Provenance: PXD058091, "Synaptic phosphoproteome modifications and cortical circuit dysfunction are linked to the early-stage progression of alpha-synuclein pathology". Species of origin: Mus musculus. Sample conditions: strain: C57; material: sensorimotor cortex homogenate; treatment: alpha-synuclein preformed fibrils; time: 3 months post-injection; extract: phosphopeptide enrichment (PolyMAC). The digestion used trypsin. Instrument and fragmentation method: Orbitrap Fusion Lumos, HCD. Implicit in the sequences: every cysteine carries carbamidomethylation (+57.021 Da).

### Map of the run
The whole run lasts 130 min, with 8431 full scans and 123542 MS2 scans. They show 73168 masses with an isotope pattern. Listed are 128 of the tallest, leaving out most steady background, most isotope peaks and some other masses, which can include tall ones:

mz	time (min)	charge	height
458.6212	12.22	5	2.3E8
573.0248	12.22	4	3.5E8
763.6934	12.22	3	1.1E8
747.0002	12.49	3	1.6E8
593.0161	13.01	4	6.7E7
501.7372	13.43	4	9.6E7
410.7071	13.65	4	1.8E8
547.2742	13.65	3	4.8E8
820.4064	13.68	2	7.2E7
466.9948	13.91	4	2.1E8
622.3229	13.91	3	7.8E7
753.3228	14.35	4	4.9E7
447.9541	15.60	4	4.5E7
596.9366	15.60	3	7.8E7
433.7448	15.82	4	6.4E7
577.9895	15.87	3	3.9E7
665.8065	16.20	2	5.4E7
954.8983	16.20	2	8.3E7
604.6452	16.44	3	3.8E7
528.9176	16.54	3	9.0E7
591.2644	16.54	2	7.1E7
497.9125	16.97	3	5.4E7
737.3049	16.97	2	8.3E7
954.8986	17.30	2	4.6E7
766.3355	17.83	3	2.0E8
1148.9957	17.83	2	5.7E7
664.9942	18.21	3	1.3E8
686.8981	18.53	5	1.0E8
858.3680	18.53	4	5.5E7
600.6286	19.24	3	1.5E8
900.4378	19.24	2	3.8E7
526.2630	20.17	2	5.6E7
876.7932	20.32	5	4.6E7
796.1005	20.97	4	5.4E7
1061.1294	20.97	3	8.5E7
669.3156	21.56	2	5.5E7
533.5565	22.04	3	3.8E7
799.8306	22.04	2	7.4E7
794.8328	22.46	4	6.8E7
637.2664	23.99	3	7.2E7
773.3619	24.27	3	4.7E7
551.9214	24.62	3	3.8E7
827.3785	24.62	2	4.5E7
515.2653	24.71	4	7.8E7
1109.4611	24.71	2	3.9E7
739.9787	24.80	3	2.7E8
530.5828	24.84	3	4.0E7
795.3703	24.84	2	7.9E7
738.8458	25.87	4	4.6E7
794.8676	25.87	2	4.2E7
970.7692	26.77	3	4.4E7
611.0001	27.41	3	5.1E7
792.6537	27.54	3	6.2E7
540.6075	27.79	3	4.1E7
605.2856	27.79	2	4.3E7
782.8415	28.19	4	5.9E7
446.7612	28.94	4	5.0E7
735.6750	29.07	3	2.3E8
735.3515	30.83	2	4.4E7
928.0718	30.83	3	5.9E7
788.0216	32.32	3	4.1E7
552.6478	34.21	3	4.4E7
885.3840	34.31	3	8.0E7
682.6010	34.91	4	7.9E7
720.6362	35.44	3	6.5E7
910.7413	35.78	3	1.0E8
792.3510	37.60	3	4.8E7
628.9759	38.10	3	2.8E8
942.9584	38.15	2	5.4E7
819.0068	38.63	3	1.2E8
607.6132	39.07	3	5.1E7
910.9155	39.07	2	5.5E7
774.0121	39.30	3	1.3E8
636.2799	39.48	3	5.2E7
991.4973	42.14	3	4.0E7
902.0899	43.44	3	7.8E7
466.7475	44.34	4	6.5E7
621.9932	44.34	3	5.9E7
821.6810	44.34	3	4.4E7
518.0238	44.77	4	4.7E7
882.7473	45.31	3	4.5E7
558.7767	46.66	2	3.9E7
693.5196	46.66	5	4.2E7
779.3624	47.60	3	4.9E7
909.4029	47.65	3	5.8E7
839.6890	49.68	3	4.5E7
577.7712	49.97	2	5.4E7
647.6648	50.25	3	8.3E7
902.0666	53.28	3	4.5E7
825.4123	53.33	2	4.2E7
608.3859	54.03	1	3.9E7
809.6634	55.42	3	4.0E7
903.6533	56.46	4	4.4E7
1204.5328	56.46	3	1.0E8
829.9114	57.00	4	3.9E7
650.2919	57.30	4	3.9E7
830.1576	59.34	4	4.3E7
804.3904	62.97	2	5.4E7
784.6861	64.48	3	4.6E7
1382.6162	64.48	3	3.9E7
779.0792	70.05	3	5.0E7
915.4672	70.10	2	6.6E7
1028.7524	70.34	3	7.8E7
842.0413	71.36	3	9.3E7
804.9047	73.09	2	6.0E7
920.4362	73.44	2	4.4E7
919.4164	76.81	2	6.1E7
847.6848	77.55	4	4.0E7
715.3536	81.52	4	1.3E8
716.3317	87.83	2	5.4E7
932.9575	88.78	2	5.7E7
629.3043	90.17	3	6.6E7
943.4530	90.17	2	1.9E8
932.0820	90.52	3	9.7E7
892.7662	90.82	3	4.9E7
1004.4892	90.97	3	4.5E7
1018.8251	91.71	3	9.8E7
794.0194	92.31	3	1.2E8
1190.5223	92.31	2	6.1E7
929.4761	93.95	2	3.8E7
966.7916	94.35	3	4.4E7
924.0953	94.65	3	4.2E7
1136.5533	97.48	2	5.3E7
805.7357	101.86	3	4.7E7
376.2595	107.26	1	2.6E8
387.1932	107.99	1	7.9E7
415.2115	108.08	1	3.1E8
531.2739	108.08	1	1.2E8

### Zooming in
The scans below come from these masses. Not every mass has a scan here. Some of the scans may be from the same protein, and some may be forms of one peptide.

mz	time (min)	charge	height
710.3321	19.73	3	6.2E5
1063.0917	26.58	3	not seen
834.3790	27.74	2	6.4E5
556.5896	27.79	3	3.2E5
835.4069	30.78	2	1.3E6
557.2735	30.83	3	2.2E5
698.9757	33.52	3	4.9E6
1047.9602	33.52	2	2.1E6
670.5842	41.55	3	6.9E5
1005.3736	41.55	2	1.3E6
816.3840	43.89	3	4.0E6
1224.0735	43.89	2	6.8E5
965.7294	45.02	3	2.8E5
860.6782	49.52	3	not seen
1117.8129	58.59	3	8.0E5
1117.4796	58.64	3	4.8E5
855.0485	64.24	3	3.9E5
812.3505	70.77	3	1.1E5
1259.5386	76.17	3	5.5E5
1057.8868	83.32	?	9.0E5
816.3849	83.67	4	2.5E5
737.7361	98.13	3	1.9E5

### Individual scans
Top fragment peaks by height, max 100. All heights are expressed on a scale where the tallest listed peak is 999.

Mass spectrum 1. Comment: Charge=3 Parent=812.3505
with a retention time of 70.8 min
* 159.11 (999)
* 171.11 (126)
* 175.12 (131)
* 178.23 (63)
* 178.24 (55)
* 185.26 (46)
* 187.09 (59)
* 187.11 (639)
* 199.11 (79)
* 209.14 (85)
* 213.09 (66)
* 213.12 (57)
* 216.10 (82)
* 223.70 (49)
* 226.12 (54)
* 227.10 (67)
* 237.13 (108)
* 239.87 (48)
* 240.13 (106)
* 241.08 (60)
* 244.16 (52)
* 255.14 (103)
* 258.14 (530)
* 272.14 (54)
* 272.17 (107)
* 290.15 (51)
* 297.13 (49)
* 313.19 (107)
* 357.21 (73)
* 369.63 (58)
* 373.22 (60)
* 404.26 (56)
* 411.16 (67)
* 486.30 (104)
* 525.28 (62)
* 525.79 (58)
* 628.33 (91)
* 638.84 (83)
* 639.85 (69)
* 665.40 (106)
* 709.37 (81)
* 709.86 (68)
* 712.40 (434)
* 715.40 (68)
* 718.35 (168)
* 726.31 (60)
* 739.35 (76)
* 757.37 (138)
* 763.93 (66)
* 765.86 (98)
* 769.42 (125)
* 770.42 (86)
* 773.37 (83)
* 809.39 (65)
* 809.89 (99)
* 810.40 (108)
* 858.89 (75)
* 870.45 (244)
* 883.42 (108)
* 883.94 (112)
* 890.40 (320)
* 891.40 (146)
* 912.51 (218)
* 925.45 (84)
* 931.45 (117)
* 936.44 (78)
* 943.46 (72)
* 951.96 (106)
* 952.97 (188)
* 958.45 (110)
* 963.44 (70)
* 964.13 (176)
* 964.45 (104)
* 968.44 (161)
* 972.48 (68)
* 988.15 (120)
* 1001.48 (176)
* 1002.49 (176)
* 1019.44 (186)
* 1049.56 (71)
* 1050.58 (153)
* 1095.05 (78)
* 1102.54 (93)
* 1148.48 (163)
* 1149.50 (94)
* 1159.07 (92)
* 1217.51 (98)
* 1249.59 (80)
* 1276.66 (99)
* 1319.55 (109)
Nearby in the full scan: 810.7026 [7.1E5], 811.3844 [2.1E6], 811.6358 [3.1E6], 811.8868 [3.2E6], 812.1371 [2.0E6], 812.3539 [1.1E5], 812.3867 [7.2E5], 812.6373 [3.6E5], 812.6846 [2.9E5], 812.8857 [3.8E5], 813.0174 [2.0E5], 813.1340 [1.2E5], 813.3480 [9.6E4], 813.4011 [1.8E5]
What it could be:
1) DRFGLEGDEESTMLEESVS[+79.9663]PK (near certain)
Protein: Talin-2 (Tln2, Q71LX4)
Peak labels: {"b8": 890.40, "y8-H3PO4": 870.45, "b9": 1019.44, "y9-H3PO4": 1001.48, "b6": 718.35, "b10": 1148.48, "y8": 968.44, "b7-H2O": 757.37, "b12-NH3": 1319.55, "y3-H3PO4": 313.19, "b11-H2O": 1217.51, "y10-H3PO4": 1102.54, "y6-H3PO4": 628.33, "y3": 411.16, "y6": 726.31, "b2": 272.14, "y2": 244.16}

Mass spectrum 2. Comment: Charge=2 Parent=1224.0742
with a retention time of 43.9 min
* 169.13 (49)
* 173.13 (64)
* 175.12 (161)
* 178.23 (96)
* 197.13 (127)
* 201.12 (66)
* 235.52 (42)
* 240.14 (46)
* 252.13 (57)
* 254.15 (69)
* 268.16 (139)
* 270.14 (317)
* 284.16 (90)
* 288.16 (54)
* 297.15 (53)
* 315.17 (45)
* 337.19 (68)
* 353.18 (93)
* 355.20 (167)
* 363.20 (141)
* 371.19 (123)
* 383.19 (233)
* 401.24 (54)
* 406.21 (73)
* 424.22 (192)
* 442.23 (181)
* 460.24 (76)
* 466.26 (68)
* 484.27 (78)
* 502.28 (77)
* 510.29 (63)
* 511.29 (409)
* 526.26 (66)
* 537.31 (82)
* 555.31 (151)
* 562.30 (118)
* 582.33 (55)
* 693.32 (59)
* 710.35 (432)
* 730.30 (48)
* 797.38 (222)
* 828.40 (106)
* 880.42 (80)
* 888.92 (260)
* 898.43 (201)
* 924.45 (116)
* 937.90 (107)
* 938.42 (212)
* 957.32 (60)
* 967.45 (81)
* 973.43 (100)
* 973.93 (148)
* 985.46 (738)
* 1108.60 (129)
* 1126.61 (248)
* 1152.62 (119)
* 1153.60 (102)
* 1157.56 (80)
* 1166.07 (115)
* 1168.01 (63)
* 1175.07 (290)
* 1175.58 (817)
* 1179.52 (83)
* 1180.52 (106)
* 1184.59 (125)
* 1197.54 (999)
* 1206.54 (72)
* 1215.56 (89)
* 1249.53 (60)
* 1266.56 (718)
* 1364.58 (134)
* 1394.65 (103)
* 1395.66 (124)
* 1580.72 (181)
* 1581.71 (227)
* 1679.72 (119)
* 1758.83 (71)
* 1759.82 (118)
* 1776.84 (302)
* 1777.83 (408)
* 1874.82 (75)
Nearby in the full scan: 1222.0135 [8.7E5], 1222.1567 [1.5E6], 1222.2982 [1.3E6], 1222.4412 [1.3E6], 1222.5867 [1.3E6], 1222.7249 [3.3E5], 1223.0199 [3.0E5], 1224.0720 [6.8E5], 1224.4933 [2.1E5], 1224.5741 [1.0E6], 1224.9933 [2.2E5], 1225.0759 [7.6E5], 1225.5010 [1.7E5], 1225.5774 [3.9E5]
What it could be:
1) LSSLTAPVGEKS[+79.9663]PDSTSPSYSTR (near certain)
Protein: Trafficking protein particle complex subunit 12 (Trappc12, Q8K2L8)
Peak labels: {"y11": 1197.54, "y9": 985.46, "y12-H3PO4": 1266.56, "y6": 710.35, "internal PVGEK": 511.29, "y17-H3PO4 13C": 1777.83, "b3-H2O": 270.14, "y17-H3PO4": 1776.84, "precursor-H3PO4^2+": 1175.07, "y17-H3PO4^2+": 888.92, "internal PVGE": 383.19, "y7": 797.38, "y8": 898.43, "y15-H3PO4": 1580.72, "y1": 175.12, "b6-H2O": 555.31, "y18^2+ 13C": 973.93, "y3": 363.20, "internal APV": 268.16, "internal PV": 197.13, "y13-H3PO4 13C": 1395.66, "b12-H3PO4": 1152.62, "y18-H3PO4^2+": 924.45, "y17^2+": 937.90, "y11-NH3": 1180.52, "y13-H3PO4": 1394.65, "y18^2+": 973.43, "precursor-NH3^2+": 1215.56, "y11-H2O": 1179.52, "y9-H2O": 967.45, "y8-H2O": 880.42, "b5-H2O": 484.27, "b5": 502.28, "y17": 1874.82, "internal PVG": 254.15, "b2": 201.12, "y4": 526.26, "a2": 173.13, "y6-NH3": 693.32, "b4": 401.24, "b3": 288.16, "internal GEK-H2O": 297.15, "internal PV-CO": 169.13, "internal GEK": 315.17}

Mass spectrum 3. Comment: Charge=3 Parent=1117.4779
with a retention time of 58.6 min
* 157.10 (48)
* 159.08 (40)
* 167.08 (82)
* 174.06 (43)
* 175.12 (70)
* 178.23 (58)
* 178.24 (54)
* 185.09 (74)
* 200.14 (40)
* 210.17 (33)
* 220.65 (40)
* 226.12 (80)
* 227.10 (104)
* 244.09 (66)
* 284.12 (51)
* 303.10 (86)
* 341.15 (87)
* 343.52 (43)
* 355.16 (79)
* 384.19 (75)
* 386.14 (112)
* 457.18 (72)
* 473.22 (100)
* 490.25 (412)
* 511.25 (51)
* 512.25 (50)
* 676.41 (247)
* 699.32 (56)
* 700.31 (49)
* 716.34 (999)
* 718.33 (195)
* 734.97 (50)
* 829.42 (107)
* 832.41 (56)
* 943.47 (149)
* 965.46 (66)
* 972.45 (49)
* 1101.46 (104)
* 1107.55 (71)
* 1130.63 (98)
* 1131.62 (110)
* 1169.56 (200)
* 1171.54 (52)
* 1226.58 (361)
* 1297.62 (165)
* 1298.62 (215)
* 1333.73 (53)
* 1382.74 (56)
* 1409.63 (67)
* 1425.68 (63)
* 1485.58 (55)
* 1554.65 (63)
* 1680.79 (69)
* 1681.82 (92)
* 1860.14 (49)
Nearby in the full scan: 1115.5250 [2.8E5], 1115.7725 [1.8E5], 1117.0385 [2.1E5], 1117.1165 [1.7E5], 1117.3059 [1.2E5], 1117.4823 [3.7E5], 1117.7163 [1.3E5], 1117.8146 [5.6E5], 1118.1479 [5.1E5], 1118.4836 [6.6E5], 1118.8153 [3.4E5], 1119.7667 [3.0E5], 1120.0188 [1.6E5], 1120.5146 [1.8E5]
What it could be:
1) [+42.0106]-METAKDGEQS[+79.9663]PSEASPSAQAGPENIPEPMSR (toss-up)
2) [+42.0106]-MET[+79.9663]AKDGEQSPSEASPSAQAGPENIPEPMSR (long shot)
3) [+42.0106]-METAKDGEQSPSEAS[+79.9663]PSAQAGPENIPEPMSR (long shot)
The fragments leave the site open.
Protein: Trafficking protein particle complex subunit 12 (Trappc12, Q8K2L8)
Peak labels (first sequence): {"y6": 716.34, "y4": 490.25, "y11": 1226.58, "y12 13C": 1298.62, "y10": 1169.56, "y12": 1297.62, "y8": 943.47, "b3-H2O": 386.14, "y7": 829.42, "b10-H3PO4": 1101.46, "internal PE": 227.10, "y4-NH3": 473.22, "internal PEN": 341.15, "b2": 303.10, "internal PS-H2O": 167.08, "internal AGP": 226.12, "internal AGPE": 355.16, "internal PSAQ": 384.19, "internal PS": 185.09, "b4-H2O": 457.18, "y1": 175.12, "y16": 1680.79, "internal EN": 244.09, "y13": 1425.68, "y6-NH3": 699.32, "internal GPE": 284.12, "internal PSAQAG": 512.25, "internal PS-CO": 157.10, "b1": 174.06, "internal AS": 159.08, "internal AK": 200.14}

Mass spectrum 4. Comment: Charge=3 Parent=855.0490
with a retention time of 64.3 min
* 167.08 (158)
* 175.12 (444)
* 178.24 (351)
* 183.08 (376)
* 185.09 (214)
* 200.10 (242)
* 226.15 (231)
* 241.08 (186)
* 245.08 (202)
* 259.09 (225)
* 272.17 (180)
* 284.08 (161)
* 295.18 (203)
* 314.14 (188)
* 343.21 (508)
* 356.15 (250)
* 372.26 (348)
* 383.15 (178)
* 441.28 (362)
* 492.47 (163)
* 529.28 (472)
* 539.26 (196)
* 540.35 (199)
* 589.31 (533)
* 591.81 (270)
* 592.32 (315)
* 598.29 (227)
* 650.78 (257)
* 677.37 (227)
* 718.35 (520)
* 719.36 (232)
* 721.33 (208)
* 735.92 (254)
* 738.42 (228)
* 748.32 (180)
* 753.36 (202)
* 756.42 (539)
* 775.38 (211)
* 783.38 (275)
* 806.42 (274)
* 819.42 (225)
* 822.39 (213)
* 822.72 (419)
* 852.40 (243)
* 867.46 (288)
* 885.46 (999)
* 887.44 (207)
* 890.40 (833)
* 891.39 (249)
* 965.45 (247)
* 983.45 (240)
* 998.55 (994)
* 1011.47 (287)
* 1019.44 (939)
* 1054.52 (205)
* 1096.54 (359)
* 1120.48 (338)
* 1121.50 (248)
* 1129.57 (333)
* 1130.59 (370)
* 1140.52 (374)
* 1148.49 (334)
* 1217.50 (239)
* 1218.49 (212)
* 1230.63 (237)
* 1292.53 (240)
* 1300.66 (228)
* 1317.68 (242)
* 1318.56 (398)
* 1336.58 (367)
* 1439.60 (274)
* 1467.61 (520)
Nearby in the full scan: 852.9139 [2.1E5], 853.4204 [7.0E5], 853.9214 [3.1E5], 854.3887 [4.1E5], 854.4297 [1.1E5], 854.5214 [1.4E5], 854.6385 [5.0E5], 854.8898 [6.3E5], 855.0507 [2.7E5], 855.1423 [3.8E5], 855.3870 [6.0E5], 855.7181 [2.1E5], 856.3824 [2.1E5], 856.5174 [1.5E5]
Relative to scan 1, this peptide measures about 128.10 Da heavier. Shared peaks include that scan's b6, b8, b9 and b10. Shifted by that mass: scan 1's y2 to 372.26 (y3 here), y3 to 539.26 (y4 here), y8 to 1096.54 (y9 here).
What it could be:
1) DRFGLEGDEESTMLEESVS[+79.9663]PKK (near certain)
Protein: Talin-2 (Tln2, Q71LX4)
Peak labels: {"y8-H3PO4": 885.46, "y9-H3PO4": 998.55, "b9": 1019.44, "b8": 890.40, "y7-H3PO4": 756.42, "b5": 589.31, "b13": 1467.61, "b6": 718.35, "precursor-H3PO4^3+ 13C": 822.72, "b12-H2O": 1318.56, "b12": 1336.58, "y4-H3PO4": 441.28, "y9": 1096.54, "y3": 372.26, "b10": 1148.49, "y10-H3PO4": 1129.57, "y8-H2O": 965.45, "y12-H3PO4": 1317.68, "y8": 983.45, "b11-H2O": 1217.50, "y11-H3PO4": 1230.63, "internal PK": 226.15, "internal EE": 259.09, "precursor-H3PO4^3+": 822.39, "b11-NH3": 1218.49, "b7": 775.38, "internal DE": 245.08, "y5-H3PO4": 540.35, "y4": 539.26, "internal EE-H2O": 241.08}

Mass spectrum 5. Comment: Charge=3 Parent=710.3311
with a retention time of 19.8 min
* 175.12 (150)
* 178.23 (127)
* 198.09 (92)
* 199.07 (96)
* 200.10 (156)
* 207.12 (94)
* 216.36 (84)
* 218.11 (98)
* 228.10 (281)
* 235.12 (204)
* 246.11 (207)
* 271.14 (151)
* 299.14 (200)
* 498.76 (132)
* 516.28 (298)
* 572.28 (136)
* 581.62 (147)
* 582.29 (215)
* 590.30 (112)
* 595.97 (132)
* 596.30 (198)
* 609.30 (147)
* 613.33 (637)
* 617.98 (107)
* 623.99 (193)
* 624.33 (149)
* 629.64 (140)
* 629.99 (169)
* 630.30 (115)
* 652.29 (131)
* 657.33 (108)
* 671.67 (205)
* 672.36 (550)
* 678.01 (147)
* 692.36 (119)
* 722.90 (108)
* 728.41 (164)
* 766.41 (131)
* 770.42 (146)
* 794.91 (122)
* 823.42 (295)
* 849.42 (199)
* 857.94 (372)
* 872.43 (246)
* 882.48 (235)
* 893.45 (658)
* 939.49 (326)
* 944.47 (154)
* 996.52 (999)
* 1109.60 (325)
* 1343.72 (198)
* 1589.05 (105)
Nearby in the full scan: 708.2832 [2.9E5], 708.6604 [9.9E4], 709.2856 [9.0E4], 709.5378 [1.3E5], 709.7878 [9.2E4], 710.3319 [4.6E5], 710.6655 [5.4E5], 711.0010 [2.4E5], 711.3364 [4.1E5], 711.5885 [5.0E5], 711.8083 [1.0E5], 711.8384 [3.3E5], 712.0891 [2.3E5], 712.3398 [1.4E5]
What it could be:
1) SGTAS[+79.9663]GGSTPHLGGPGPGRPSSK (near certain)
Protein: B-cell lymphoma/leukemia 11B (Bcl11b, Q99PV8)
Peak labels: {"y11": 996.52, "y20-H3PO4^2+": 893.45, "y6-H2O": 613.33, "y14^2+": 672.36, "y19-H3PO4^2+": 857.94, "y10": 939.49, "y12": 1109.60, "y18^2+": 823.42, "b3-H2O": 228.10, "y9": 882.48, "b3": 246.11, "internal PH": 235.12, "b4-H2O": 299.14, "y14": 1343.72, "y7": 728.41, "y11^2+": 498.76, "y16^2+": 766.41, "y17^2+": 794.91, "y15^2+": 722.90, "a3": 218.11, "internal PH-CO": 207.12}

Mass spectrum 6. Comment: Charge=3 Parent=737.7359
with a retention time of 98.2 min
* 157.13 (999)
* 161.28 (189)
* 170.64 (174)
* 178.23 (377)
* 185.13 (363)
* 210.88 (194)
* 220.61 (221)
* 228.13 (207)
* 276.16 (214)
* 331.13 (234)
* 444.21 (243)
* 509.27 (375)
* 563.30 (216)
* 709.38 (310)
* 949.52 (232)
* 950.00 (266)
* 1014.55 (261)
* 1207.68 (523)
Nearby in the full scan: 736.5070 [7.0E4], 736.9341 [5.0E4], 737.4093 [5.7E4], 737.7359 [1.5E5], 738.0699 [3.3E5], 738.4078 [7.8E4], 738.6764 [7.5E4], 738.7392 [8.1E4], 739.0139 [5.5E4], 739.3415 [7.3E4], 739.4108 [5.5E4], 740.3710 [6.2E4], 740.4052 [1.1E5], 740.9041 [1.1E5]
What it could be:
1) ALEATIEYIKQELTVFQSK (very likely)
Protein: Talin-2 (Tln2, Q71LX4)
Peak labels: {"a2": 157.13, "y10": 1207.68, "y4": 509.27, "b2": 185.13, "y6": 709.38, "y16^2+": 949.52}

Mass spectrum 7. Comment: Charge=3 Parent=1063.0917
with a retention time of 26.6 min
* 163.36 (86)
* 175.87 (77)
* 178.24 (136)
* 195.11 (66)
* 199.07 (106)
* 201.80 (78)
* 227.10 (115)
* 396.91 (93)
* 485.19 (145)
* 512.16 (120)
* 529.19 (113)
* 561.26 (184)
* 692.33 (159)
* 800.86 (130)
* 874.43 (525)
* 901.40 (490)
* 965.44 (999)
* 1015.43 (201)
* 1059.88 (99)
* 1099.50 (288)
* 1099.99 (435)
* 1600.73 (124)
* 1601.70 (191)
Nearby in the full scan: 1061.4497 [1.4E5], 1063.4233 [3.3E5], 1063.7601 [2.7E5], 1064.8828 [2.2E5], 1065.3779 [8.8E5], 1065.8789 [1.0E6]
What it could be: unassigned

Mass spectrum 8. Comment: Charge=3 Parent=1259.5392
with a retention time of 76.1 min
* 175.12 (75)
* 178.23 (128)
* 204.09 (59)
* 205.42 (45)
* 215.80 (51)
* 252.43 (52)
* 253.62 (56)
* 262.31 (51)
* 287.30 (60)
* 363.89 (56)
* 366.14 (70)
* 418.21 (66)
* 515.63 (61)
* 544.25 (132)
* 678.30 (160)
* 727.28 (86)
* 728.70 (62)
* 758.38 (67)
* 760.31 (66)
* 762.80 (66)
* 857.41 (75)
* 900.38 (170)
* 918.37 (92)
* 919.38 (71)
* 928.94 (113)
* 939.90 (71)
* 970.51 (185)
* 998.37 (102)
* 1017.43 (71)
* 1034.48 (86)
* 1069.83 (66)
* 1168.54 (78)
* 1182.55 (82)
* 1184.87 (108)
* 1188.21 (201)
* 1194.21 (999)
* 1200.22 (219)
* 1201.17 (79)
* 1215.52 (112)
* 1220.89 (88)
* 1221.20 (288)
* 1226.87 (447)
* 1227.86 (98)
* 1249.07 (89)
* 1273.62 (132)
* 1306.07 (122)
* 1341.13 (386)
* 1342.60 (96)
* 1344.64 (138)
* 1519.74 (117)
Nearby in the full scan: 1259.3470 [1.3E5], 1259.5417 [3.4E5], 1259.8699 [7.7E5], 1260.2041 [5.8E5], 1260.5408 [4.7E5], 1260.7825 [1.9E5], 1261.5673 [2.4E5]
What it could be:
1) SSSRGS[+79.9663]SEAS[+79.9663]PSRDASPGGPGGPGFASTDISMYTLSR (toss-up)
2) SSSRGSS[+79.9663]EAS[+79.9663]PSRDASPGGPGGPGFASTDISMYTLSR (long shot)
3) SSS[+79.9663]RGSSEAS[+79.9663]PSRDASPGGPGGPGFASTDISMYTLSR (long shot)
4) SS[+79.9663]SRGSSEAS[+79.9663]PSRDASPGGPGGPGFASTDISMYTLSR (long shot)
The fragments leave the site open.
Protein: Voltage-dependent calcium channel gamma-8 subunit (Cacng8, Q8VHW2), if the peptide is right
Peak labels (first sequence): {"precursor-H3PO4^3+": 1226.87, "y27^2+": 1341.13, "y8": 970.51, "y12": 1344.64, "y11": 1273.62, "b6-H3PO4": 544.25, "y18^2+": 928.94, "b10-H3PO4": 998.37, "y25^2+": 1249.07, "b14-H3PO4^2+": 727.28, "y21^2+": 1034.48, "y1": 175.12, "y7": 857.41, "b22-H3PO4^2+": 1017.43, "b15-H3PO4^2+": 762.80, "b4": 418.21, "b8-H3PO4": 760.31}

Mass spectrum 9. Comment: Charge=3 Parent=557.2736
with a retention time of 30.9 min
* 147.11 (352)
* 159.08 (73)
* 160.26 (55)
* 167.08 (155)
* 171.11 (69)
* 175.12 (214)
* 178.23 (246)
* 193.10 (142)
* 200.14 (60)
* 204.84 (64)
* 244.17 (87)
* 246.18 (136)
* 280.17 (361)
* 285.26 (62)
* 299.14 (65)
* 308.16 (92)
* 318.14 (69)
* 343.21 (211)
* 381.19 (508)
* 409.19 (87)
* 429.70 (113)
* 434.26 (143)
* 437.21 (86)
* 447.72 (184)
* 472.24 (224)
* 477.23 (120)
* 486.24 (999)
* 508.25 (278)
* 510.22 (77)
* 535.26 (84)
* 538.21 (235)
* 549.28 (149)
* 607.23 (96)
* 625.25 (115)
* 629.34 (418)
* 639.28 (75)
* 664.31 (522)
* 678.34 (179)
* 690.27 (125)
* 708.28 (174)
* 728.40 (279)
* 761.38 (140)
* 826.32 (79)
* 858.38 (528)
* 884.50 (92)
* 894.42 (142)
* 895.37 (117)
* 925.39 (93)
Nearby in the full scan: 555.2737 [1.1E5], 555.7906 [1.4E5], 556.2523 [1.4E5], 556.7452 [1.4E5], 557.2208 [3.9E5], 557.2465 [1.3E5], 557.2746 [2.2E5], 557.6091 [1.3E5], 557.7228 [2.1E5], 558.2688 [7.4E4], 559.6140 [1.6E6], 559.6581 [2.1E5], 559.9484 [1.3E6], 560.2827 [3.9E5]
What it could be:
1) AWGNNQDGVVASQPAR (very likely)
Protein: Synaptosomal-associated protein 25 (Snap25, P60879)
Peak labels: {"y6": 629.34, "y7": 728.40, "y1": 175.12, "y3": 343.21, "y13^2+": 678.34, "y9": 884.50, "b8-NH3": 826.32}

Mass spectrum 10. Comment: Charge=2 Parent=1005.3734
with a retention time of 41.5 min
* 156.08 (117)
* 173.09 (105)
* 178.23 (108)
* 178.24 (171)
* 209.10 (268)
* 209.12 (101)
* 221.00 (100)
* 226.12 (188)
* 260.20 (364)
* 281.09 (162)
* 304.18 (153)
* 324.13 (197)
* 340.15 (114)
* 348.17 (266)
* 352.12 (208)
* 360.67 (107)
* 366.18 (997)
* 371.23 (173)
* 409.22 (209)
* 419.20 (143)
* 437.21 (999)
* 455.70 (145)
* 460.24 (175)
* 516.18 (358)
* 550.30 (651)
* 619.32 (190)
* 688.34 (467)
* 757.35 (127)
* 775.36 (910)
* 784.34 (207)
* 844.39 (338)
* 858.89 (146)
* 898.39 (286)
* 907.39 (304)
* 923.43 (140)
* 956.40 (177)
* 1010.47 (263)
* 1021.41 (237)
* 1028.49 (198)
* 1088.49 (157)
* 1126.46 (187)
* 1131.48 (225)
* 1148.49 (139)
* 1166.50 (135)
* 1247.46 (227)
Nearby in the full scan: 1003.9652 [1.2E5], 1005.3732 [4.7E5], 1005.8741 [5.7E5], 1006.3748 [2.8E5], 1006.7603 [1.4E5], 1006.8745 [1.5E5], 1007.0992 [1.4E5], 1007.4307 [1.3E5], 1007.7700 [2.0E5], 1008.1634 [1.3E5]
What it could be:
1) LDHALS[+79.9663]S[+79.9663]PSS[+79.9663]PCEEIK (very likely)
2) LDHALS[+79.9663]SPS[+79.9663]S[+79.9663]PCEEIK (long shot)
The fragments leave the site open.
Protein: Phytanoyl-CoA hydroxylase-interacting protein-like (Phyhipl, Q8BGT8)
Peak labels (first sequence): {"b4": 437.21, "b3": 366.18, "y6": 775.36, "b5": 550.30, "y2": 260.20, "internal PCEE": 516.18, "y7-H3PO4": 844.39, "internal HA": 209.10, "b3-H2O": 348.17, "a4": 409.22, "internal ALS[+79.9663]": 352.12, "internal DHA": 324.13, "b6-H3PO4": 619.32, "y9": 1126.46, "y3-H2O": 371.23, "internal LS[+79.9663]": 281.09, "b4-H2O": 419.20, "y6-H2O": 757.35}

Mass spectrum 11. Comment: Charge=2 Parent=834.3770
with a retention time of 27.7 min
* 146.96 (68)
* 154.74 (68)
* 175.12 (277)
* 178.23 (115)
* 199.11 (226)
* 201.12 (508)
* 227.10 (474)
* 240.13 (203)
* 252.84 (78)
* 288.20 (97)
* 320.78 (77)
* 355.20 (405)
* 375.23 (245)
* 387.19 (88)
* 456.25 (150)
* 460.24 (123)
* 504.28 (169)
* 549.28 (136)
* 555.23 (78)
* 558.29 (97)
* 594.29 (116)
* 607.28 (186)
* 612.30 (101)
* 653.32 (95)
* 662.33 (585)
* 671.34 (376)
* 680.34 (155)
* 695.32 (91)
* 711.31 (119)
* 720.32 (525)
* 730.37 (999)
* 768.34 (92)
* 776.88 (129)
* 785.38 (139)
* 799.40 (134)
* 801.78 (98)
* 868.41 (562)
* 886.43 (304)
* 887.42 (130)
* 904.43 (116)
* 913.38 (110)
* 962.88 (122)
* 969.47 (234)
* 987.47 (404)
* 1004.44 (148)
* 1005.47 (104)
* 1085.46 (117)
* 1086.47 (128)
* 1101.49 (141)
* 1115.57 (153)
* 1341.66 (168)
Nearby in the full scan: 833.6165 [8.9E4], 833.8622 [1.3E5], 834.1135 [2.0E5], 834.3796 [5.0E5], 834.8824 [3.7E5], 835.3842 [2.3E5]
What it could be:
1) DIPEKTSS[+79.9663]PEESIR (very likely)
2) DIPEKTS[+79.9663]SPEESIR (long shot)
The fragments leave the site open.
Protein: Talin-2 (Tln2, Q71LX4)
Peak labels (first sequence): {"y6": 730.37, "y12^2+": 720.32, "a2": 201.12, "internal PE": 227.10, "internal PEK": 355.20, "y9-H3PO4": 987.47, "y12-H3PO4^2+": 671.34, "y8-H3PO4": 886.43, "y1": 175.12, "y3": 375.23, "internal PE-CO": 199.11, "y10^2+": 607.28, "y4": 504.28, "y12-H3PO4": 1341.66, "y10-H3PO4": 1115.57, "internal PEKT": 456.25, "y7-H3PO4": 799.40, "y9 13C": 1086.47, "y12-H2O^2+": 711.31, "y9": 1085.46, "y10-H3PO4^2+": 558.29, "y2": 288.20}

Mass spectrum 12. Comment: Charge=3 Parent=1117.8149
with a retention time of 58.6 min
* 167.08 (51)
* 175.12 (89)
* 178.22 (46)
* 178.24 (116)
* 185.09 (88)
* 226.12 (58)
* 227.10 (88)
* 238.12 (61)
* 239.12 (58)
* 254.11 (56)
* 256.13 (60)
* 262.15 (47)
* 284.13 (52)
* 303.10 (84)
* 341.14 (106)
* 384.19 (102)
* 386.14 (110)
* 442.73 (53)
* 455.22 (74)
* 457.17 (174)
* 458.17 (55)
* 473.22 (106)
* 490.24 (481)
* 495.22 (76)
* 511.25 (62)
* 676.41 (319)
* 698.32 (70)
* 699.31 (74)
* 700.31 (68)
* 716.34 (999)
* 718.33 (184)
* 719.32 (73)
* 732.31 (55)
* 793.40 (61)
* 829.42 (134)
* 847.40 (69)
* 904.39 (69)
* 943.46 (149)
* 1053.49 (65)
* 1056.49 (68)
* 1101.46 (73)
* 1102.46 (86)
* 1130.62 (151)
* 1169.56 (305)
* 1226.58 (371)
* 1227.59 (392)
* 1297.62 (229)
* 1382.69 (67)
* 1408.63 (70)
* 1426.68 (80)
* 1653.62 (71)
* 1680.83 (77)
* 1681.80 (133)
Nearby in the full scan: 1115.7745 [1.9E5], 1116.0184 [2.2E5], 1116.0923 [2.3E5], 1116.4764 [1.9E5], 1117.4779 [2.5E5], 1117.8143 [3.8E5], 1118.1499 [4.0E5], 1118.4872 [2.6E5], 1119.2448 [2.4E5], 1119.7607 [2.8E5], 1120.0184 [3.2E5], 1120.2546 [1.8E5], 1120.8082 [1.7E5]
What it could be:
1) M[+15.9949]ETAKDGEQS[+79.9663]PSEASPLAQAGPENIPEPMSR via the M+1 peak (long shot)
2) M[+15.9949]ET[+79.9663]AKDGEQSPSEASPLAQ[+0.9840]AGPENIPEPMSR (long shot)
3) M[+15.9949]ETAKDGEQSPSEAS[+79.9663]PLAQAGPENIPEPMSR via the M+1 peak (long shot)
4) M[+15.9949]ET[+79.9663]AKDGEQ[+0.9840]SPSEASPLAQAGPENIPEPMSR (long shot)
Protein: a variant or close relative of Trafficking protein particle complex subunit 12 (Trappc12, Q8K2L8), if the peptide is right
Peak labels (first sequence): {"y6": 716.34, "y4": 490.24, "y11 13C": 1227.59, "y11": 1226.58, "y10": 1169.56, "y12": 1297.62, "y8": 943.46, "y7": 829.42, "internal PEN": 341.14, "y4-NH3": 473.22, "y1": 175.12, "internal PE": 227.10, "internal PS": 185.09, "y6-NH3": 699.31, "y6-H2O": 698.32, "internal ASP-H2O": 238.12, "internal ASP": 256.13, "internal AGP": 226.12, "internal GPE": 284.13, "internal PS-H2O": 167.08, "y2": 262.15}

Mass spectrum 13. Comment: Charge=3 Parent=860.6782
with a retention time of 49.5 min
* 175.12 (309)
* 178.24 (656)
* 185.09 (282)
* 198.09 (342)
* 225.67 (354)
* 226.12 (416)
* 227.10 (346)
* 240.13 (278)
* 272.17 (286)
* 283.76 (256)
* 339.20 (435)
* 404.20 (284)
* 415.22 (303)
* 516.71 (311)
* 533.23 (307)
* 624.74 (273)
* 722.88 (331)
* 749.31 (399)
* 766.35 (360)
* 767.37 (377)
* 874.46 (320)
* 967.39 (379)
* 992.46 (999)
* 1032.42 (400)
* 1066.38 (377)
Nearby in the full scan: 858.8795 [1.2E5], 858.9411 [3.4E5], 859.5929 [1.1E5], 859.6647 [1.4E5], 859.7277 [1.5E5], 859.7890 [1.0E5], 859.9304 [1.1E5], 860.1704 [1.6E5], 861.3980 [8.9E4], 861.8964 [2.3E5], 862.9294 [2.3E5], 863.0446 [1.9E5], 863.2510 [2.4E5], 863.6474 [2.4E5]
What it could be:
1) QSYGES[+79.9663]PQLLS[+79.9663]PTPTEGDQDDR (long shot)
2) QS[+79.9663]YGESPQLLS[+79.9663]PTPTEGDQDDR (long shot)
3) QSYGESPQLLS[+79.9663]PT[+79.9663]PTEGDQDDR (long shot)
4) QSYGES[+79.9663]PQLLSPT[+79.9663]PTEGDQDDR (long shot)
The fragments leave the site open.
Protein: Isoform 4 of Actin-binding LIM protein 2 (Ablim2, Q8BL65-4) (or a close relative), if the peptide is right
Peak labels (first sequence): {"y9": 1032.42, "b2-H2O": 198.09, "y9^2+": 516.71, "y1": 175.12, "y4": 533.23}

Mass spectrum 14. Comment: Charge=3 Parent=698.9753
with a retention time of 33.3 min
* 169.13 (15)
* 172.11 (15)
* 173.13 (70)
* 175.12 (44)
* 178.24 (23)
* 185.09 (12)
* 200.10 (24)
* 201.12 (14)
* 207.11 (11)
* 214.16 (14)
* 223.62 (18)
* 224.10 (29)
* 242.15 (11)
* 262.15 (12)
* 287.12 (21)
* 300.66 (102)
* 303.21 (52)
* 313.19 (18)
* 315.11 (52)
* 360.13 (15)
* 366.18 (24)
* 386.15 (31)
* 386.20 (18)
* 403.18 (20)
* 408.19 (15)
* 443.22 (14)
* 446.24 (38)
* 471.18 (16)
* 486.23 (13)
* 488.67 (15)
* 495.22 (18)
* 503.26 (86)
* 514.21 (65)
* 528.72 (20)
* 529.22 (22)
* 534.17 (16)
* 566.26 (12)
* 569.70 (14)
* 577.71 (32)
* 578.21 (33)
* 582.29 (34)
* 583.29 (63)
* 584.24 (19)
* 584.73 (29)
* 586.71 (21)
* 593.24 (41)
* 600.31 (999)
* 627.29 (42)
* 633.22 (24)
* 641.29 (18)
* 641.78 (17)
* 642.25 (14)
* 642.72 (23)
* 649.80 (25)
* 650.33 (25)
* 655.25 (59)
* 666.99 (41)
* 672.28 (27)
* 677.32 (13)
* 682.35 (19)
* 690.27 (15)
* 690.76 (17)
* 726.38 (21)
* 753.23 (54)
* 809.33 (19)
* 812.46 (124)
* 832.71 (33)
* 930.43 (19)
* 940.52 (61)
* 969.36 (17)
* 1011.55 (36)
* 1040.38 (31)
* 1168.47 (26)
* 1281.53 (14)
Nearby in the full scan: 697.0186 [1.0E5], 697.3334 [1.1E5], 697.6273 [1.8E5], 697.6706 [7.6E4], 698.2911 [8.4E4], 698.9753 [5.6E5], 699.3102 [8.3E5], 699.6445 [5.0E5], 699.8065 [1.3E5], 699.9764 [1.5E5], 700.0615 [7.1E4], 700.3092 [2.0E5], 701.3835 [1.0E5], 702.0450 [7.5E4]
What it could be:
1) QGS[+79.9663]KECPGCAQLVPGPSSR (near certain)
Protein: NMDA receptor synaptonuclear signaling and neuronal migration factor (Nsmf, Q99NF2)
Peak labels: {"y6": 600.31, "y8": 812.46, "y6^2+": 300.66, "y5": 503.26, "internal PGCAQ": 514.21, "y6-NH3": 583.29, "y9": 940.52, "b6-NH3": 753.23, "internal CPG": 315.11, "y1": 175.12, "b11-H3PO4^2+": 593.24, "y4": 446.24, "y10": 1011.55, "y6-H2O": 582.29, "b10^2+": 578.21, "internal PGCA": 386.15, "b6-H3PO4": 672.28, "internal AQ": 200.10, "b11-H2O^2+": 633.22, "b10-H3PO4^2+": 529.22, "y7-NH3": 682.35, "y4^2+": 223.62, "internal AQL": 313.19, "b9-NH3^2+": 534.17, "internal AQ-CO": 172.11, "internal CAQ": 360.13, "internal QL-CO": 214.16, "y5-NH3": 486.23, "y2": 262.15, "internal PS": 185.09, "internal QL": 242.15}

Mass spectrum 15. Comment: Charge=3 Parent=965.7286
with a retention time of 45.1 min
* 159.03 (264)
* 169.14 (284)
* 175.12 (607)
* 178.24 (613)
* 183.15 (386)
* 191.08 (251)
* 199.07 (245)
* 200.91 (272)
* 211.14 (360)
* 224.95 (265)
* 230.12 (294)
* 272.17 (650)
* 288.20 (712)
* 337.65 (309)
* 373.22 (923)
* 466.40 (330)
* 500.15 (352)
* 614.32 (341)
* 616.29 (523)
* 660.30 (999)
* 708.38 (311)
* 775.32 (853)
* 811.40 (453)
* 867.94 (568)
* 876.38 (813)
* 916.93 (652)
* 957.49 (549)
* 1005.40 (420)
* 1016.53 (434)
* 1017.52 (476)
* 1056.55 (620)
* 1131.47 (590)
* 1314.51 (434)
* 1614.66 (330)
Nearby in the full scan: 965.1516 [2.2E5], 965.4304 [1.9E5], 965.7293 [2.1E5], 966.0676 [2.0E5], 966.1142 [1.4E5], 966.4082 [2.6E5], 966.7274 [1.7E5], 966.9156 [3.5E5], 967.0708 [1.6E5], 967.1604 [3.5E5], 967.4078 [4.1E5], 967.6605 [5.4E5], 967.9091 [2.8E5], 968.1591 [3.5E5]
What it could be:
1) LPSSTDKEVVDTLS[+79.9663]NGS[+79.9663]ETDGDDTPR (toss-up)
2) LPSSTDKEVVDT[+79.9663]LSNGS[+79.9663]ETDGDDTPR (long shot)
3) LPSSTDKEVVDT[+79.9663]LS[+79.9663]NGSETDGDDTPR (long shot)
The fragments leave the site open.
Protein: Trafficking protein particle complex subunit 12 (Trappc12, Q8K2L8)
Peak labels (first sequence): {"y6": 660.30, "y3": 373.22, "y7": 775.32, "y2": 272.17, "b10": 1056.55, "y1": 175.12, "y11-H3PO4": 1131.47, "b9": 957.49, "y9": 1005.40, "a2": 183.15, "b2": 211.14}

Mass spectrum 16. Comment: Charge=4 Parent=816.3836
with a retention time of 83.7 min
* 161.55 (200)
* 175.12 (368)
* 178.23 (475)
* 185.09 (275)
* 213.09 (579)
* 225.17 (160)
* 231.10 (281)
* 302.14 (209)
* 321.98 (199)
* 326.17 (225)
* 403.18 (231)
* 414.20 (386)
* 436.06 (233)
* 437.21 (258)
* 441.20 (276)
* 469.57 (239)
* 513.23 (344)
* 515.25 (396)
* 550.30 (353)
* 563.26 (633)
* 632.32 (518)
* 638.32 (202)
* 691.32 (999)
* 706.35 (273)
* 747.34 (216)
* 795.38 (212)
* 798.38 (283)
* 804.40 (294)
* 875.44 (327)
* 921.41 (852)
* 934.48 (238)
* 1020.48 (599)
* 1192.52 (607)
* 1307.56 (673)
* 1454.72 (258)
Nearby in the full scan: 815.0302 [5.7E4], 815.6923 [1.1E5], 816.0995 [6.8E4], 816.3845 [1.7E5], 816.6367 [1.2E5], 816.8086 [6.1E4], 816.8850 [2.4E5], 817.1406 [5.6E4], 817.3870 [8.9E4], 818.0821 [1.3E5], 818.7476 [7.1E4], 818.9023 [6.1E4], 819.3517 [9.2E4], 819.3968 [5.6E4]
What it could be:
1) LDHALSS[+79.9663]PSSPCEEIKNLSLEAIQLCDR (long shot)
2) LDHALSSPSS[+79.9663]PCEEIKNLSLEAIQLCDR (long shot)
3) LDHALSSPSSPCEEIKNLS[+79.9663]LEAIQLCDR (long shot)
4) LDHALS[+79.9663]SPSSPCEEIKNLSLEAIQLCDR (long shot)
The fragments leave the site open.
Protein: Phytanoyl-CoA hydroxylase-interacting protein-like (Phyhipl, Q8BGT8)
Peak labels (first sequence): {"y5": 691.32, "y4": 563.26, "y1": 175.12, "b5": 550.30, "y7": 875.44, "y6": 804.40, "b7-H3PO4": 706.35, "b4": 437.21}

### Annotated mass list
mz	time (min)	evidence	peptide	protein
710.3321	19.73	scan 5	SGTAS[+79.9663]GGSTPHLGGPGPGRPSSK	Bcl11b
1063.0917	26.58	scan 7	not assigned	-
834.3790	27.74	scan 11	DIPEKTSS[+79.9663]PEESIR (site uncertain)	Tln2
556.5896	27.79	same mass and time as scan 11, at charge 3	DIPEKTSS[+79.9663]PEESIR (site uncertain)	Tln2
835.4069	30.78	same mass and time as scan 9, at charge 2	AWGNNQDGVVASQPAR	Snap25
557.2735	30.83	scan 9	AWGNNQDGVVASQPAR	Snap25
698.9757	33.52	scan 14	QGS[+79.9663]KECPGCAQLVPGPSSR	Nsmf
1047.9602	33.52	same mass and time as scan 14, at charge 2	QGS[+79.9663]KECPGCAQLVPGPSSR	Nsmf
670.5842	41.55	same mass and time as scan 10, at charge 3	LDHALS[+79.9663]S[+79.9663]PSS[+79.9663]PCEEIK (site uncertain)	Phyhipl
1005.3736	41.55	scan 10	LDHALS[+79.9663]S[+79.9663]PSS[+79.9663]PCEEIK (site uncertain)	Phyhipl
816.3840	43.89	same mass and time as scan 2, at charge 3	LSSLTAPVGEKS[+79.9663]PDSTSPSYSTR	Trappc12
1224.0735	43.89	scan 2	LSSLTAPVGEKS[+79.9663]PDSTSPSYSTR	Trappc12
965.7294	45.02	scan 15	LPSSTDKEVVDTLS[+79.9663]NGS[+79.9663]ETDGDDTPR (site uncertain)	Trappc12
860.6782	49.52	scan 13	QSYGES[+79.9663]PQLLS[+79.9663]PTPTEGDQDDR (only a guess)	Ablim2 (or a close relative), if the peptide is right
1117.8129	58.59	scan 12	M[+15.9949]ETAKDGEQS[+79.9663]PSEASPLAQAGPENIPEPMSR via the M+1 peak (only a guess)	a variant or close relative of Trappc12, if the peptide is right
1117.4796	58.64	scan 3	[+42.0106]-METAKDGEQS[+79.9663]PSEASPSAQAGPENIPEPMSR (site uncertain)	Trappc12
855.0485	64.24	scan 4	DRFGLEGDEESTMLEESVS[+79.9663]PKK	Tln2
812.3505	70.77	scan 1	DRFGLEGDEESTMLEESVS[+79.9663]PK	Tln2
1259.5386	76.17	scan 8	SSSRGS[+79.9663]SEAS[+79.9663]PSRDASPGGPGGPGFASTDISMYTLSR (only a guess)	Cacng8, if the peptide is right
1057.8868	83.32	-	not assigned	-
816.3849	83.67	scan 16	LDHALSS[+79.9663]PSSPCEEIKNLSLEAIQLCDR (site uncertain)	Phyhipl
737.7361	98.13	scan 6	ALEATIEYIKQELTVFQSK	Tln2

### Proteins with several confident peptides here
- Scans 1, 4, 6 and 11: 4 peptides of Talin-2 (Tln2, Q71LX4). These scans cover residues 410-431 and 2057-2089 of its 2375 residues.
- Scans 2, 3 and 15: 3 peptides of Trafficking protein particle complex subunit 12 (Trappc12, Q8K2L8). These scans cover residues 1-31, 112-137 and 298-320 of its 797 residues. Scan 12 may belong here too.
- Scans 10 and 16: 2 peptides of Phytanoyl-CoA hydroxylase-interacting protein-like (Phyhipl, Q8BGT8). These scans cover residues 6-33 of its 375 residues.